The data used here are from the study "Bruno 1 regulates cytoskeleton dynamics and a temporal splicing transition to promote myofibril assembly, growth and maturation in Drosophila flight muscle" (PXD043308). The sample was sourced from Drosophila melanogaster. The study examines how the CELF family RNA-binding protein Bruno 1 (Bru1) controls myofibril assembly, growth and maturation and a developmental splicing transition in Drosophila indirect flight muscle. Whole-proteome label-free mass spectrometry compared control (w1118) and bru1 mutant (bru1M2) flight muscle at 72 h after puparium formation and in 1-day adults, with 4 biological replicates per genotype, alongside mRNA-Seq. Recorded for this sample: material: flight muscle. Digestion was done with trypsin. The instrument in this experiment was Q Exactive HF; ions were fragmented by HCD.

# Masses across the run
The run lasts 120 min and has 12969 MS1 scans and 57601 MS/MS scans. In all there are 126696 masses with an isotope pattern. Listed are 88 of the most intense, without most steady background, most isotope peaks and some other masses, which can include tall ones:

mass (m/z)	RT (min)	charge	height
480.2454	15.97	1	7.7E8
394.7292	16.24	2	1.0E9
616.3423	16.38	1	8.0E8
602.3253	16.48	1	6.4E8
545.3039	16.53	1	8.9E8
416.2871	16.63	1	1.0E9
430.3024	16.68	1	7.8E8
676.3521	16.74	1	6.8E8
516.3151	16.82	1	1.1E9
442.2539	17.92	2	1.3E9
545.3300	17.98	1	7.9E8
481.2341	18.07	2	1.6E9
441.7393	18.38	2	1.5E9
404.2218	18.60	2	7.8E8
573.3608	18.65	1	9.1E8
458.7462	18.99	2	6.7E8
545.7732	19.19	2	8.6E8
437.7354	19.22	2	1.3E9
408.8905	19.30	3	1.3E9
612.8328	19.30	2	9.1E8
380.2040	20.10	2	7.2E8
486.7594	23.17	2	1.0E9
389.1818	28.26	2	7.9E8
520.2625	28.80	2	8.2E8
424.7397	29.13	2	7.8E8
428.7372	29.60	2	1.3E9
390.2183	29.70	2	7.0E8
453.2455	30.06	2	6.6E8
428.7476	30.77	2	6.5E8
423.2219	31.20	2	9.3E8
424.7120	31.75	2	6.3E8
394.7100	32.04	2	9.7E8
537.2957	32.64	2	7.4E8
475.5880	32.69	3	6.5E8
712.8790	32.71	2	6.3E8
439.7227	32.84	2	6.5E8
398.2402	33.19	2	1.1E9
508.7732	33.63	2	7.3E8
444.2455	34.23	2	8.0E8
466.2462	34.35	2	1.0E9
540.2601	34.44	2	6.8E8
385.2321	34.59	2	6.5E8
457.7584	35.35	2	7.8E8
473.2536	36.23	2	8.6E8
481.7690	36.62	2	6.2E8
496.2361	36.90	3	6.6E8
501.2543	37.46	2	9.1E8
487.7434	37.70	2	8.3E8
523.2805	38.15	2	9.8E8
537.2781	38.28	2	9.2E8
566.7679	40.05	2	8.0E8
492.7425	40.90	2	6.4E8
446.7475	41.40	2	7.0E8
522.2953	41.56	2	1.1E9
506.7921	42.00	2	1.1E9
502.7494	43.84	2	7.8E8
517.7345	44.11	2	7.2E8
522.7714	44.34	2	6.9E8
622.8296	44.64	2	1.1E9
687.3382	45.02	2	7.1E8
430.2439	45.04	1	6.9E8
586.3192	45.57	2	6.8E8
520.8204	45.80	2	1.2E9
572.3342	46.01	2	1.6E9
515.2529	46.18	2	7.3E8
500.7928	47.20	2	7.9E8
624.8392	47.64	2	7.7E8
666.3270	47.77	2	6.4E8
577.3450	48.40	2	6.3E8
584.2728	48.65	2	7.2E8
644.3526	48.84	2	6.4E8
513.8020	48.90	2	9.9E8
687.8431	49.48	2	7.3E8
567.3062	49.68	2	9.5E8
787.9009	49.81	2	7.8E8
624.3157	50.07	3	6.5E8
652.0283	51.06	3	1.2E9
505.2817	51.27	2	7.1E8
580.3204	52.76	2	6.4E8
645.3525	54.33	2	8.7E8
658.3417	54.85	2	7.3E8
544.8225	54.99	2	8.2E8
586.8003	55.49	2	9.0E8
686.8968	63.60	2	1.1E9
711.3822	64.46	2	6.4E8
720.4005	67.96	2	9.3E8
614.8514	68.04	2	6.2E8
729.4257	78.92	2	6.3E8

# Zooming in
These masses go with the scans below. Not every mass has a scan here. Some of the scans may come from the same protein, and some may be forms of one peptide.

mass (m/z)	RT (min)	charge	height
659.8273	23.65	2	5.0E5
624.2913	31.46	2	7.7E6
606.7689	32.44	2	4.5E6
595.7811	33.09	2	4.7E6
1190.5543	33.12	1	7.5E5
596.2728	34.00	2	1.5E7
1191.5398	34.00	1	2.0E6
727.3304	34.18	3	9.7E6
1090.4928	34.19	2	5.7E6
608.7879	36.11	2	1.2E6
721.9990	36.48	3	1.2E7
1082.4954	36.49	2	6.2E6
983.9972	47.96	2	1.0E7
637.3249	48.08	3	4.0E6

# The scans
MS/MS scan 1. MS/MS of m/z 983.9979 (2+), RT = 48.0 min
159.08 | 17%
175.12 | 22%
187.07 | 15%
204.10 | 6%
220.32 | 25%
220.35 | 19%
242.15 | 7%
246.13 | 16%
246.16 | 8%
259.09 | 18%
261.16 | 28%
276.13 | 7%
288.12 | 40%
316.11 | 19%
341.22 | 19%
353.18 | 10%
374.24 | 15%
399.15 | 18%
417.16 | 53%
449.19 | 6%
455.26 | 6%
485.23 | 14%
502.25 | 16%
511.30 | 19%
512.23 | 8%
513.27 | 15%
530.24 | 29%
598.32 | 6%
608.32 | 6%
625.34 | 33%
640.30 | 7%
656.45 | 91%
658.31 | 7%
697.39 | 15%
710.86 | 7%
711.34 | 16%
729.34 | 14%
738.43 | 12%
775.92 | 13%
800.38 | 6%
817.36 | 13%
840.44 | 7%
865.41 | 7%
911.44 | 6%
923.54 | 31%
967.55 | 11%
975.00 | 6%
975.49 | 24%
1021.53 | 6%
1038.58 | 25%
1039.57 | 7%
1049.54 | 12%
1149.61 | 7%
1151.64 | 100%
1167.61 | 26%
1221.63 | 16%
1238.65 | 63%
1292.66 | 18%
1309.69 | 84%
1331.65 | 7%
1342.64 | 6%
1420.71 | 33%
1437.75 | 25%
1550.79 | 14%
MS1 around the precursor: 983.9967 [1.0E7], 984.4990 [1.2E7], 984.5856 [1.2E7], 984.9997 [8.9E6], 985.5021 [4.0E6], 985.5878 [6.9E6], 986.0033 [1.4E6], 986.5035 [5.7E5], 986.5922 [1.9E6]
Interpreted peaks: 261.16 is y2 +NK, 374.24 is y3 +L, 511.30 is y4 +H, 625.34 is y5 +N, 738.43 is y6 +I, 923.54 is y7 +K[Carbamidomethyl], 1038.58 is y8 +D, 1167.61 is y9 +E, 1238.65 is y10 +A, 1309.69 is y11 +A, 1437.75 is y12 +Q, 775.92 is y13²⁺ +L, 840.44 is y14²⁺ +E, 159.08 is b2 +TG, 288.12 is b3 +E, 417.16 is b4 +E, 530.24 is b5 +L, 658.31 is b6 +Q, 729.34 is b7 +A, 800.38 is b8 +A, 1342.64 is b12, 608.32 is y5-NH3, 1021.53 is y8-NH3, 1149.61 is y9-H2O, 1221.63 is y10-NH3, 1292.66 is y11-NH3, 1420.71 is y12-NH3, 710.86 is y12-NH3²⁺, 399.15 is b4-H2O, 512.23 is b5-H2O, 640.30 is b6-H2O, 502.25 is a5, 975.00 is precursor-H2O²⁺, 975.49 is precursor-NH3²⁺, 187.07 is internal-GE, 242.15 is internal-LQ, 259.09 is internal-EE, 316.11 is internal-GEE
First choice: TGEELQAAEDK[Carbamidomethyl]INHLNK
Chance of being right: 75%
Not ruled out: none close

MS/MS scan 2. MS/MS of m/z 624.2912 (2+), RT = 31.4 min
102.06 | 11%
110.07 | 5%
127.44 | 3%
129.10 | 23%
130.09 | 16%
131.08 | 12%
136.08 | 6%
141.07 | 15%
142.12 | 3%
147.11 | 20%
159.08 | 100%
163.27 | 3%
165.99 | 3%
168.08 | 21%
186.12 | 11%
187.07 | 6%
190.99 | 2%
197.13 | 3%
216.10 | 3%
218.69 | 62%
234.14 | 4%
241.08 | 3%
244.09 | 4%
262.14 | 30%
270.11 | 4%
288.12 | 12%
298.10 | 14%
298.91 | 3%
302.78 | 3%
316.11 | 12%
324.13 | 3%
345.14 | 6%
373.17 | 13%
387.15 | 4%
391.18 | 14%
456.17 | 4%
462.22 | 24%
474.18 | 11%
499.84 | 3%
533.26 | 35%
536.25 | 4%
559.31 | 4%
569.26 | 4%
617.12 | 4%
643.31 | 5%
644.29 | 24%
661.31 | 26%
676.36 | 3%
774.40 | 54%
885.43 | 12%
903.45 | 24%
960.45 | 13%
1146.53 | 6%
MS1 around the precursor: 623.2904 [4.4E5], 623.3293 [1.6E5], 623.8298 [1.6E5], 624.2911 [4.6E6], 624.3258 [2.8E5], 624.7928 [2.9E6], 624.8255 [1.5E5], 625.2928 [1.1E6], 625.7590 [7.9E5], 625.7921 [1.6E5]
Interpreted peaks: 147.11 is y1 +K, 262.14 is y2 +D, 391.18 is y3 +E, 462.22 is y4 +A, 533.26 is y5 +A, 661.31 is y6 +Q, 774.40 is y7 +L, 960.45 is y8 +E[Carbamidomethyl], 1146.53 is y10 +GE, 159.08 is b2 +TG, 288.12 is b3 +E, 474.18 is b4 +E[Carbamidomethyl], 129.10 is y1-H2O, 130.09 is y1-NH3, 373.17 is y3-H2O, 643.31 is y6-H2O, 644.29 is y6-NH3, 536.25 is y9-H2O²⁺, 141.07 is b2-H2O, 270.11 is b3-H2O, 456.17 is b4-H2O, 569.26 is b5-H2O, 131.08 is a2, 187.07 is internal-GE, 298.10 is internal-EE[Carbamidomethyl]-H2O, 316.11 is internal-EE[Carbamidomethyl], 387.15 is internal-AAED, 102.06 is imm E
First choice: TGEE[Carbamidomethyl]LQAAEDK
Chance of being right: 40%
Not ruled out: TGE[Carbamidomethyl]ELQAAEDK (35%)

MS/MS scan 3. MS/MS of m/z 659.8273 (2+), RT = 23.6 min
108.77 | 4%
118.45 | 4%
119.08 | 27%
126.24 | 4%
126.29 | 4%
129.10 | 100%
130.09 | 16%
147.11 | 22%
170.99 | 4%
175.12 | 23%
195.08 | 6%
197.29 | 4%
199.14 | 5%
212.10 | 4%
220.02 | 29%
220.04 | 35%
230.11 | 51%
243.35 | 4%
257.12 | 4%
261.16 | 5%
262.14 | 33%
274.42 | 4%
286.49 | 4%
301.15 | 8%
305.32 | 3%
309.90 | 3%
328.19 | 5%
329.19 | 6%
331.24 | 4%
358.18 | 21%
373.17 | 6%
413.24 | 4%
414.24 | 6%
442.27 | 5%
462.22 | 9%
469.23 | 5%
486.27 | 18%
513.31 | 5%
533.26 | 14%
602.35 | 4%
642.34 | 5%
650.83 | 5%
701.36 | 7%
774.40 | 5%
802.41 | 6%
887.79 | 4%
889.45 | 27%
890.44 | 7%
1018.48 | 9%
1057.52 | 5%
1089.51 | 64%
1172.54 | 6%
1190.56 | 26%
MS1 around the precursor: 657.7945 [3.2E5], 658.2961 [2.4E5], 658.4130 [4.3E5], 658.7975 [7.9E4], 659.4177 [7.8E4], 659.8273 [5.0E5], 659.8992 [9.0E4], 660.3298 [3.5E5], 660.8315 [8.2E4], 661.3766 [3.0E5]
Interpreted peaks: 147.11 is y1 +K, 262.14 is y2 +D, 462.22 is y4 +AE, 533.26 is y5 +A, 774.40 is y7 +LQ, 1089.51 is y10 +GEE, 1190.56 is y11 +T, 1057.52 is b10, 1172.54 is b11 +D, 129.10 is y1-H2O, 130.09 is y1-NH3, 373.17 is y3-H2O, 650.83 is precursor-H2O²⁺
First choice: KTGEELQAAEDK
Chance of being right: 99%
Not ruled out: none close

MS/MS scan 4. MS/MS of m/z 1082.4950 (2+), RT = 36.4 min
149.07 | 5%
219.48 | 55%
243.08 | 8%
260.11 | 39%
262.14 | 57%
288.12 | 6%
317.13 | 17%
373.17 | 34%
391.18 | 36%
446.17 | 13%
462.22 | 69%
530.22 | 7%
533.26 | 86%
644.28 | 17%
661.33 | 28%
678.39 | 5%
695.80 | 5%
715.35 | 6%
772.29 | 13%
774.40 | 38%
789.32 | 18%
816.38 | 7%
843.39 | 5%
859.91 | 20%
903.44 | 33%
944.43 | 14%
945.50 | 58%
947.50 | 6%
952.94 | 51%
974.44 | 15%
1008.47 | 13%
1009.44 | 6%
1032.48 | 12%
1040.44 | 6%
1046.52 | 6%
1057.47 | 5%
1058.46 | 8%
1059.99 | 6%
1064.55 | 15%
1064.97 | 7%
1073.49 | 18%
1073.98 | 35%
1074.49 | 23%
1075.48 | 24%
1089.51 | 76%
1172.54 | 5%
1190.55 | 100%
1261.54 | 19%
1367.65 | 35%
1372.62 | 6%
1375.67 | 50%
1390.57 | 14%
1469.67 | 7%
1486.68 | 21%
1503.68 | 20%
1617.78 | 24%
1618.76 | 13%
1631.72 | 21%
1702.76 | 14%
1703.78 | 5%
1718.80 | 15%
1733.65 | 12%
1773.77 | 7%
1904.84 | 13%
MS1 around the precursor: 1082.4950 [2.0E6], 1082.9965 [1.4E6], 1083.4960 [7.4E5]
Compared with scan 3, this peptide measures about 845.34 Da heavier. Recurring here: that scan's y2, y4, y5, y7, y10 and y11.
Interpreted peaks: 262.14 is y2 +DK, 391.18 is y3 +E, 462.22 is y4 +A, 533.26 is y5 +A, 661.33 is y6 +Q, 774.40 is y7 +L, 903.44 is y8 +E, 1032.48 is y9 +E, 1089.51 is y10 +G, 1190.55 is y11 +T, 1375.67 is y12 +K[Carbamidomethyl], 1617.78 is y14 +NQ, 1718.80 is y15 +T, 859.91 is y15²⁺, 952.94 is y17²⁺ +GE, 260.11 is b2 +MQ, 317.13 is b3 +G, 446.17 is b4 +E, 789.32 is b7 +TNQ, 974.44 is b8 +K[Carbamidomethyl], 1075.48 is b9 +T, 1261.54 is b11 +GE, 1390.57 is b12 +E, 695.80 is b12²⁺, 1503.68 is b13 +L, 1631.72 is b14 +Q, 816.38 is b14²⁺, 1702.76 is b15 +A, 1009.44 is b18²⁺ +AED, 373.17 is y3-H2O, 644.28 is y6-NH3, 1172.54 is y11-H2O, 1486.68 is y13-NH3, 944.43 is y17-NH3²⁺, 1008.47 is y18-NH3²⁺, 243.08 is b2-NH3, 772.29 is b7-NH3, 1057.47 is b9-H2O, 1058.46 is b9-NH3, 1073.49 is precursor-H2O²⁺, 1073.98 is precursor-NH3²⁺, 288.12 is internal-GET
First choice: MQGETNQK[Carbamidomethyl]TGEELQAAEDK
Chance of being right: 90%
Not ruled out: none close

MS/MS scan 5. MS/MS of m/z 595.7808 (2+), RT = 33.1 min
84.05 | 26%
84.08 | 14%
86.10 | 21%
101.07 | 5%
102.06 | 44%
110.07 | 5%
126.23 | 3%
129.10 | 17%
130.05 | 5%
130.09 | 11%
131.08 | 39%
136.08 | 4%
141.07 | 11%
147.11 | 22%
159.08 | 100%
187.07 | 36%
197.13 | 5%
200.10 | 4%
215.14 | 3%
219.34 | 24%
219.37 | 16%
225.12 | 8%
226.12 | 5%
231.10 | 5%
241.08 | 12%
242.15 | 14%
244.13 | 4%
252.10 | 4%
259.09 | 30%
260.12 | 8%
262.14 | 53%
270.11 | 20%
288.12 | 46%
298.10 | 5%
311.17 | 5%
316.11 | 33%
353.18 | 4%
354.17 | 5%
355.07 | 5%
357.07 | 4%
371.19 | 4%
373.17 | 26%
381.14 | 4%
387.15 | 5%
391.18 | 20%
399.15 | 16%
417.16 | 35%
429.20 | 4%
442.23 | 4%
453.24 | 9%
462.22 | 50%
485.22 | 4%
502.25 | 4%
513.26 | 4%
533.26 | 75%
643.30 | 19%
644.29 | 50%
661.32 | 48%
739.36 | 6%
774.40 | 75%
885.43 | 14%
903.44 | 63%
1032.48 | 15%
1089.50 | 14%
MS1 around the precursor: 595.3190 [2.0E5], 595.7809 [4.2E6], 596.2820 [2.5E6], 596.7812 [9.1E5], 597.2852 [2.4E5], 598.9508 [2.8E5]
Against scan 3, the neutral mass is about 128.09 Da lighter. Shared peaks include scan 3's y1, y2, y4, y5, y7 and y10.
Interpreted peaks: 147.11 is y1 +K, 262.14 is y2 +D, 391.18 is y3 +E, 462.22 is y4 +A, 533.26 is y5 +A, 661.32 is y6 +Q, 774.40 is y7 +L, 903.44 is y8 +E, 1032.48 is y9 +E, 1089.50 is y10 +G, 159.08 is b2 +TG, 288.12 is b3 +E, 417.16 is b4 +E, 129.10 is y1-H2O, 130.09 is y1-NH3, 244.13 is y2-H2O, 373.17 is y3-H2O, 643.30 is y6-H2O, 644.29 is y6-NH3, 885.43 is y8-H2O, 141.07 is b2-H2O, 270.11 is b3-H2O, 399.15 is b4-H2O, 131.08 is a2, 260.12 is a3, 187.07 is internal-GE, 200.10 is internal-QA, 231.10 is internal-EE-CO, 241.08 is internal-EE-H2O, 242.15 is internal-LQ, 259.09 is internal-EE, 298.10 is internal-GEE-H2O, 316.11 is internal-GEE, 353.18 is internal-ELQ-H2O, 371.19 is internal-ELQ, 387.15 is internal-AAED, 429.20 is internal-GEEL, 442.23 is internal-ELQA, 84.05 is imm E-H2O, 84.08 is imm K-NH3, 86.10 is imm L/I, 101.07 is imm Q, 102.06 is imm E
First choice: TGEELQAAEDK
Chance of being right: 99%
Not ruled out: none close

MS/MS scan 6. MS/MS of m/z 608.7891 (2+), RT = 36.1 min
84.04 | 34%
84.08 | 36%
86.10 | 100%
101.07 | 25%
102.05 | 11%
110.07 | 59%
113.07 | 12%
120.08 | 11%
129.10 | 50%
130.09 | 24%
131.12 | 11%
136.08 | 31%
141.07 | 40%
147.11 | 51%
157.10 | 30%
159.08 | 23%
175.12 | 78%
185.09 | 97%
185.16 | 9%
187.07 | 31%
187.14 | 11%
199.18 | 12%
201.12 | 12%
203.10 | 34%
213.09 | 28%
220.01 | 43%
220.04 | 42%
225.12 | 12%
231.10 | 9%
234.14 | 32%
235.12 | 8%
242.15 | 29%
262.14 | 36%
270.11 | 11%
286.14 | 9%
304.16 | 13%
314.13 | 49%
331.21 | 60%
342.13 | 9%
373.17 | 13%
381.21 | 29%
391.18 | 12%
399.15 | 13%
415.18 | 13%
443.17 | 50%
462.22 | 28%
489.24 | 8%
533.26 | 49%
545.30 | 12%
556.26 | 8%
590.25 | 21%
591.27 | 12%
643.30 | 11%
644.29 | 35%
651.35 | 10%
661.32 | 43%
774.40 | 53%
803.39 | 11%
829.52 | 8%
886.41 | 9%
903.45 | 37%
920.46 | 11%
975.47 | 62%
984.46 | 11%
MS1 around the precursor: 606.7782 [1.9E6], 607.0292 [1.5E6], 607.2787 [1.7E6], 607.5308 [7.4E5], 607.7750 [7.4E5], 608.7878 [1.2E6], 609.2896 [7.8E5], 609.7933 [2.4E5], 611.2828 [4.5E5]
Against scan 5, this peptide measures about 26.02 Da heavier. Recurring here: scan 5's y1, y2, y3, y4, y5, y6, y7 and y8. Moved by the same mass: scan 5's b2 to 185.09, b3 to 314.13, b4 to 443.17.
Interpreted peaks: 147.11 is y1 +K, 262.14 is y2 +D, 391.18 is y3 +E, 462.22 is y4 +A, 533.26 is y5 +A, 661.32 is y6 +Q, 774.40 is y7 +L, 903.45 is y8 +E, 185.09 is b2 +[Delta:H(2)C(2)]-TG, 314.13 is b3 +E, 443.17 is b4 +E, 556.26 is b5 +L, 129.10 is y1-H2O, 130.09 is y1-NH3, 373.17 is y3-H2O, 643.30 is y6-H2O, 644.29 is y6-NH3, 886.41 is y8-NH3, 157.10 is a2, 286.14 is a3, 415.18 is a4, 159.08 is internal-GE-CO, 187.07 is internal-GE, 242.15 is internal-LQ, 84.04 is imm E-H2O, 84.08 is imm K-NH3, 86.10 is imm L/I, 101.07 is imm Q, 102.05 is imm E
First choice: [Delta:H(2)C(2)]-TGEELQAAEDK
Chance of being right: 85%
Not ruled out: none close

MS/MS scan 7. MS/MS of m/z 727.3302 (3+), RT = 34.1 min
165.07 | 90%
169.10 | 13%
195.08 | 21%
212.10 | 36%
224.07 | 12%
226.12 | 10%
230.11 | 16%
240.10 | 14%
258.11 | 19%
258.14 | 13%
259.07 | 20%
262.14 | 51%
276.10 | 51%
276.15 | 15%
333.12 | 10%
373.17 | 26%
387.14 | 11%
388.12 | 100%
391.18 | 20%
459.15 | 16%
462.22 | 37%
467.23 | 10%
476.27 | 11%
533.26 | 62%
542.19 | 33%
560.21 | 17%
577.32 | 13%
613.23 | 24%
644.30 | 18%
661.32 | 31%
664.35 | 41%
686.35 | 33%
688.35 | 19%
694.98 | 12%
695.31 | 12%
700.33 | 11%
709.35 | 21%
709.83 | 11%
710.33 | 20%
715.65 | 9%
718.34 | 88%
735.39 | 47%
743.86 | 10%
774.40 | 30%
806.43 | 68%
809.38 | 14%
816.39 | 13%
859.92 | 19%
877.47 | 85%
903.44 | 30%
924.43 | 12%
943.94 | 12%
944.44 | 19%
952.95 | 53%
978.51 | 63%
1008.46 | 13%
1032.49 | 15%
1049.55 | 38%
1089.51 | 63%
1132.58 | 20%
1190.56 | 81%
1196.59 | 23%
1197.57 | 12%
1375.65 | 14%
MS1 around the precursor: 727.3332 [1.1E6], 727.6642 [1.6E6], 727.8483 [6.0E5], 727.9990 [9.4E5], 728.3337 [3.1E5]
Against scan 4, this peptide measures about 15.99 Da heavier. The peaks in common include that scan's y7, y8, y9, y10, y11, y12, y15²⁺ and y17²⁺. Shifted by that mass: that scan's b2 to 276.10, b3 to 333.12.
Interpreted peaks: 262.14 is y2 +DK, 391.18 is y3 +E, 462.22 is y4 +A, 533.26 is y5 +A, 661.32 is y6 +Q, 774.40 is y7 +L, 903.44 is y8 +E, 1032.49 is y9 +E, 1089.51 is y10 +G, 1190.56 is y11 +T, 1375.65 is y12 +K[Carbamidomethyl], 688.35 is y12²⁺, 809.38 is y14²⁺ +NQ, 859.92 is y15²⁺ +T, 924.43 is y16²⁺ +E, 952.95 is y17²⁺ +G, 276.10 is b2 +M[Oxidation]Q, 333.12 is b3 +G, 373.17 is y3-H2O, 644.30 is y6-NH3, 743.86 is y13-NH3²⁺, 943.94 is y17-H2O²⁺, 944.44 is y17-NH3²⁺, 1008.46 is y18-NH3²⁺, 212.10 is b2-CH4SO, 259.07 is b2-NH3
First choice: M[Oxidation]QGETNQK[Carbamidomethyl]TGEELQAAEDK
Chance of being right: 90%
Not ruled out: none close

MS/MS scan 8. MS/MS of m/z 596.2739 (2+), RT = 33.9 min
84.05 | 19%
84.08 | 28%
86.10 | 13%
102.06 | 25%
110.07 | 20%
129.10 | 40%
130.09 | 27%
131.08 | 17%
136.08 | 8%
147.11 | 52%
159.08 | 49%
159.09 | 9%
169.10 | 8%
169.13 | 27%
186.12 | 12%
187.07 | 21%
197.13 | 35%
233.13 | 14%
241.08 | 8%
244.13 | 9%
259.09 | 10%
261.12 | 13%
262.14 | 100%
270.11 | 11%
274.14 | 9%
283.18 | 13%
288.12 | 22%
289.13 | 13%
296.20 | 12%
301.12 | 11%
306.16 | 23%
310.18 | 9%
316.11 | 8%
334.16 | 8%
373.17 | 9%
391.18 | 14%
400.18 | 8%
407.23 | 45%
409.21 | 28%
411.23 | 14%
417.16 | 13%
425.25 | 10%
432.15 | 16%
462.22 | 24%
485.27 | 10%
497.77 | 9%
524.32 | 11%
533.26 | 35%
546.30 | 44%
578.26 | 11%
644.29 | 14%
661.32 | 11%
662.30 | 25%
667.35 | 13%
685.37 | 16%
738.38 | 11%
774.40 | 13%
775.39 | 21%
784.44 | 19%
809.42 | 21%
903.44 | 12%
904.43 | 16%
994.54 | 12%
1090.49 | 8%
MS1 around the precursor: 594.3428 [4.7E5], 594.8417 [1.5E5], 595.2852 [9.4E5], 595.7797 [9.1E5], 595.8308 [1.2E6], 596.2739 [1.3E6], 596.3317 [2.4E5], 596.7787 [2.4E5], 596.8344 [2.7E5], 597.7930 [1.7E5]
Relative to scan 5, this peptide measures about 0.99 Da heavier. The peaks in common include that scan's b2, b3, b4, y1, y2, y3, y4 and y5. Moved by the same mass: scan 5's y6 to 662.30, y7 to 775.39, y8 to 904.43, y10 to 1090.49.
Interpreted peaks: 147.11 is y1 +K, 262.14 is y2 +D, 391.18 is y3 +E, 462.22 is y4 +A, 533.26 is y5 +A, 662.30 is y6 +Q[Deamidated], 775.39 is y7 +L, 904.43 is y8 +E, 1090.49 is y10 +GE, 159.08 is b2 +TG, 288.12 is b3 +E, 417.16 is b4 +E, 129.10 is y1-H2O, 130.09 is y1-NH3, 244.13 is y2-H2O, 373.17 is y3-H2O, 644.29 is y6-H2O, 270.11 is b3-H2O, 131.08 is a2, 316.11 is internal-GEE, 84.05 is imm E-H2O, 84.08 is imm K-NH3, 86.10 is imm L/I, 102.06 is imm E
First choice: TGEELQ[Deamidated]AAEDK
Chance of being right: 95%
Not ruled out: none close

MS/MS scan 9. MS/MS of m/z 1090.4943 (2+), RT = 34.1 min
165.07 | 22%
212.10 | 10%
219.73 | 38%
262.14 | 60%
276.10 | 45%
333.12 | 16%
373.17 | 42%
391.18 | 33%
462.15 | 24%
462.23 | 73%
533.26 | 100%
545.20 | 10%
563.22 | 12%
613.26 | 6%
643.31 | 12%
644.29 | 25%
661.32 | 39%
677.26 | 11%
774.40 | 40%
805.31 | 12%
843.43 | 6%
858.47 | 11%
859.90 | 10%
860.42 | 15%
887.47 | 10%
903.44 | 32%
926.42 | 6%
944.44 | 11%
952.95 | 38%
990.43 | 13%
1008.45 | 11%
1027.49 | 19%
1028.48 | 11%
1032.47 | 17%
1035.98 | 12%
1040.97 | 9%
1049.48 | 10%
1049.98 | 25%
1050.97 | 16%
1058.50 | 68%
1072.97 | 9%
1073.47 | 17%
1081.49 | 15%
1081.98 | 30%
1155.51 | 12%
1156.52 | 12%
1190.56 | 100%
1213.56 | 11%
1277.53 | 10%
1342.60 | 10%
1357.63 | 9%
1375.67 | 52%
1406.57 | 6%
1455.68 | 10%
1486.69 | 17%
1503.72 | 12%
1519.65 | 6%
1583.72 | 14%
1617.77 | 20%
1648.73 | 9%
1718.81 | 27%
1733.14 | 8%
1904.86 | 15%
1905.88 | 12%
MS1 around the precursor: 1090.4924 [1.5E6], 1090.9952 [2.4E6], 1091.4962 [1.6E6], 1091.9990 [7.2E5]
Same neutral mass as scan 7, in a different charge state and at about the same time. Shared peaks include that scan's y5, y6, y7, y8, y9, y11, y12 and y17²⁺.
Interpreted peaks: 262.14 is y2 +DK, 391.18 is y3 +E, 462.23 is y4 +A, 533.26 is y5 +A, 661.32 is y6 +Q, 774.40 is y7 +L, 903.44 is y8 +E, 1032.47 is y9 +E, 1190.56 is y11 +TG, 1375.67 is y12 +K[Carbamidomethyl], 1503.72 is y13 +Q, 1617.77 is y14 +N, 1718.81 is y15 +T, 1904.86 is y17 +GE, 952.95 is y17²⁺, 276.10 is b2 +M[Oxidation]Q, 333.12 is b3 +G, 563.22 is b5 +ET, 677.26 is b6 +N, 805.31 is b7 +Q, 990.43 is b8 +K[Carbamidomethyl], 1277.53 is b11 +TGE, 1406.57 is b12 +E, 1519.65 is b13 +L, 373.17 is y3-H2O, 643.31 is y6-H2O, 644.29 is y6-NH3, 1486.69 is y13-NH3, 944.44 is y17-NH3²⁺, 212.10 is b2-CH4SO, 545.20 is b5-H2O, 613.26 is b6-CH4SO, 1027.49 is b9-CH4SO, 1073.47 is b9-H2O, 1455.68 is b13-CH4SO, 1583.72 is b14-CH4SO, 1058.50 is precursor-CH4SO²⁺, 1081.49 is precursor-H2O²⁺, 1081.98 is precursor-NH3²⁺
First choice: M[Oxidation]QGETNQK[Carbamidomethyl]TGEELQAAEDK
Chance of being right: 90%
Not ruled out: none close

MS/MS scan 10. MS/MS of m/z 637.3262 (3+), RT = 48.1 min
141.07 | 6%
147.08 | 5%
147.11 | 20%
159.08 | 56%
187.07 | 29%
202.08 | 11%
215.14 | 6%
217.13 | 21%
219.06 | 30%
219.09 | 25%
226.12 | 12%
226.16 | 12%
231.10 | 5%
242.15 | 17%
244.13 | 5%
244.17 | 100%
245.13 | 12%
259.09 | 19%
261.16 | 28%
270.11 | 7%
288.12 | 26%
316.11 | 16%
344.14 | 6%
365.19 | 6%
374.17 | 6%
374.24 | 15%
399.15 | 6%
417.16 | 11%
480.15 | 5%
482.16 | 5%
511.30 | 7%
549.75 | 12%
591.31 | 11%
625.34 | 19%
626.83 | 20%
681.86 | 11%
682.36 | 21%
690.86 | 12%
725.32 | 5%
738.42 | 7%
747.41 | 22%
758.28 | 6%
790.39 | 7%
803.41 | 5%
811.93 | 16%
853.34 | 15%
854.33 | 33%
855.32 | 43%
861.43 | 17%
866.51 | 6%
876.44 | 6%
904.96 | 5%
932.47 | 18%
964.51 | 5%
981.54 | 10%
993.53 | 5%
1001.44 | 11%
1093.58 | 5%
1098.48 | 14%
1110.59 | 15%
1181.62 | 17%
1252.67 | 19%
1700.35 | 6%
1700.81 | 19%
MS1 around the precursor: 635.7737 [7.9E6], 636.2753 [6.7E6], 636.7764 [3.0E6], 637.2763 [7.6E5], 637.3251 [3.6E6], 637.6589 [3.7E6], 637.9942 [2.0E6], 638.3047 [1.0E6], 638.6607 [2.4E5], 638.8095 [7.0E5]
Relative to scan 5, the neutral mass is about 719.41 Da heavier. Shared peaks include that scan's b2, b3, b4 and y1. Shifted by that mass: that scan's y2 to 981.54 (y8 here), y3 to 1110.59 (y9 here), y4 to 1181.62 (y10 here), y5 to 1252.67 (y11 here).
Interpreted peaks: 147.11 is y1 +K, 261.16 is y2 +N, 374.24 is y3 +L, 511.30 is y4 +H, 625.34 is y5 +N, 738.42 is y6 +I, 866.51 is y7 +K, 981.54 is y8 +D, 1110.59 is y9 +E, 1181.62 is y10 +A, 591.31 is y10²⁺, 1252.67 is y11 +A, 626.83 is y11²⁺, 690.86 is y12²⁺ +Q, 747.41 is y13²⁺ +L, 811.93 is y14²⁺ +E, 876.44 is y15²⁺ +E, 904.96 is y16²⁺ +G, 159.08 is b2 +TG, 288.12 is b3 +E, 417.16 is b4 +E, 964.51 is y8-NH3, 1093.58 is y9-NH3, 681.86 is y12-H2O²⁺, 682.36 is y12-NH3²⁺, 803.41 is y14-NH3²⁺, 141.07 is b2-H2O, 270.11 is b3-H2O, 399.15 is b4-H2O, 187.07 is internal-GE, 231.10 is internal-EE-CO, 242.15 is internal-LQ, 259.09 is internal-EE, 316.11 is internal-GEE, 365.19 is internal-INH
First choice: TGEELQAAEDKINHLNK
Chance of being right: 99%
Not ruled out: none close

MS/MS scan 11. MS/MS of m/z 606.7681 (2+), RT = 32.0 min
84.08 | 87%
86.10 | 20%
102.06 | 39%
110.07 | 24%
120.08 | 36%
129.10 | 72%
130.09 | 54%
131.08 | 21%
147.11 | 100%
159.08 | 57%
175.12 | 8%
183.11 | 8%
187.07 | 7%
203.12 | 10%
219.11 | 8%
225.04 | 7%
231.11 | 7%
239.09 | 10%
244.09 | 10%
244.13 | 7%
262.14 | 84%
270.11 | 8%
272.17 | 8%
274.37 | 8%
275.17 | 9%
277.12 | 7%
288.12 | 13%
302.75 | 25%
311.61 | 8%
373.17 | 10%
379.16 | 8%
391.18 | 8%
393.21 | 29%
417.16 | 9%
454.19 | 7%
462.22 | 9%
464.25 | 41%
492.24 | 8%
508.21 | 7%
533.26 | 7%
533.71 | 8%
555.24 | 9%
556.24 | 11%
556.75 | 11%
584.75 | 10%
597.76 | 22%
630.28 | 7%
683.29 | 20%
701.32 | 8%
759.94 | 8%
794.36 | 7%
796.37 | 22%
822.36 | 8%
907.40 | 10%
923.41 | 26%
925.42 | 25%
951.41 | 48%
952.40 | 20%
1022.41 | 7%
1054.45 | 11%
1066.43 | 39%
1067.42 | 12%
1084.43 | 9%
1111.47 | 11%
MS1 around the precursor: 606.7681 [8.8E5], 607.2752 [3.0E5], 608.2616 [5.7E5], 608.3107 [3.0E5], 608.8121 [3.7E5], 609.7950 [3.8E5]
Interpreted peaks: none
First choice: none found

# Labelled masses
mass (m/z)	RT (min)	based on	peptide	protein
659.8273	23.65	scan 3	KTGEELQAAEDK	Mhc
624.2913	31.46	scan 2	TGEE[Carbamidomethyl]LQAAEDK (only a guess)	Mhc, if the peptide is right
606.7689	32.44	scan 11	unknown	-
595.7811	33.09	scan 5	TGEELQAAEDK	Mhc
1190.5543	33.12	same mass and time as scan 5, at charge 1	TGEELQAAEDK	Mhc
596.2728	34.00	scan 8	TGEELQ[Deamidated]AAEDK	Mhc
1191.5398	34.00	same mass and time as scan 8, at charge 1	TGEELQ[Deamidated]AAEDK	Mhc
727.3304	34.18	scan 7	M[Oxidation]QGETNQK[Carbamidomethyl]TGEELQAAEDK	Mhc
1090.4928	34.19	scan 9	M[Oxidation]QGETNQK[Carbamidomethyl]TGEELQAAEDK	Mhc
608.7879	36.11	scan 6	[Delta:H(2)C(2)]-TGEELQAAEDK	Mhc
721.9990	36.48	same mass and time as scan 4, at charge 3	MQGETNQK[Carbamidomethyl]TGEELQAAEDK	Mhc
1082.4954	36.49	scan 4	MQGETNQK[Carbamidomethyl]TGEELQAAEDK	Mhc
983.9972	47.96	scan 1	TGEELQAAEDK[Carbamidomethyl]INHLNK (uncertain)	Mhc, if the peptide is right
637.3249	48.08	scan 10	TGEELQAAEDKINHLNK	Mhc

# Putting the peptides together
- Scans 3, 4, 5, 6, 7, 8, 9 and 10: 4 peptides of Myosin heavy chain, muscle (Mhc, P05661). These scans cover residues 997-1021 of its 1962 residues. Scans 1 and 2 may belong here too.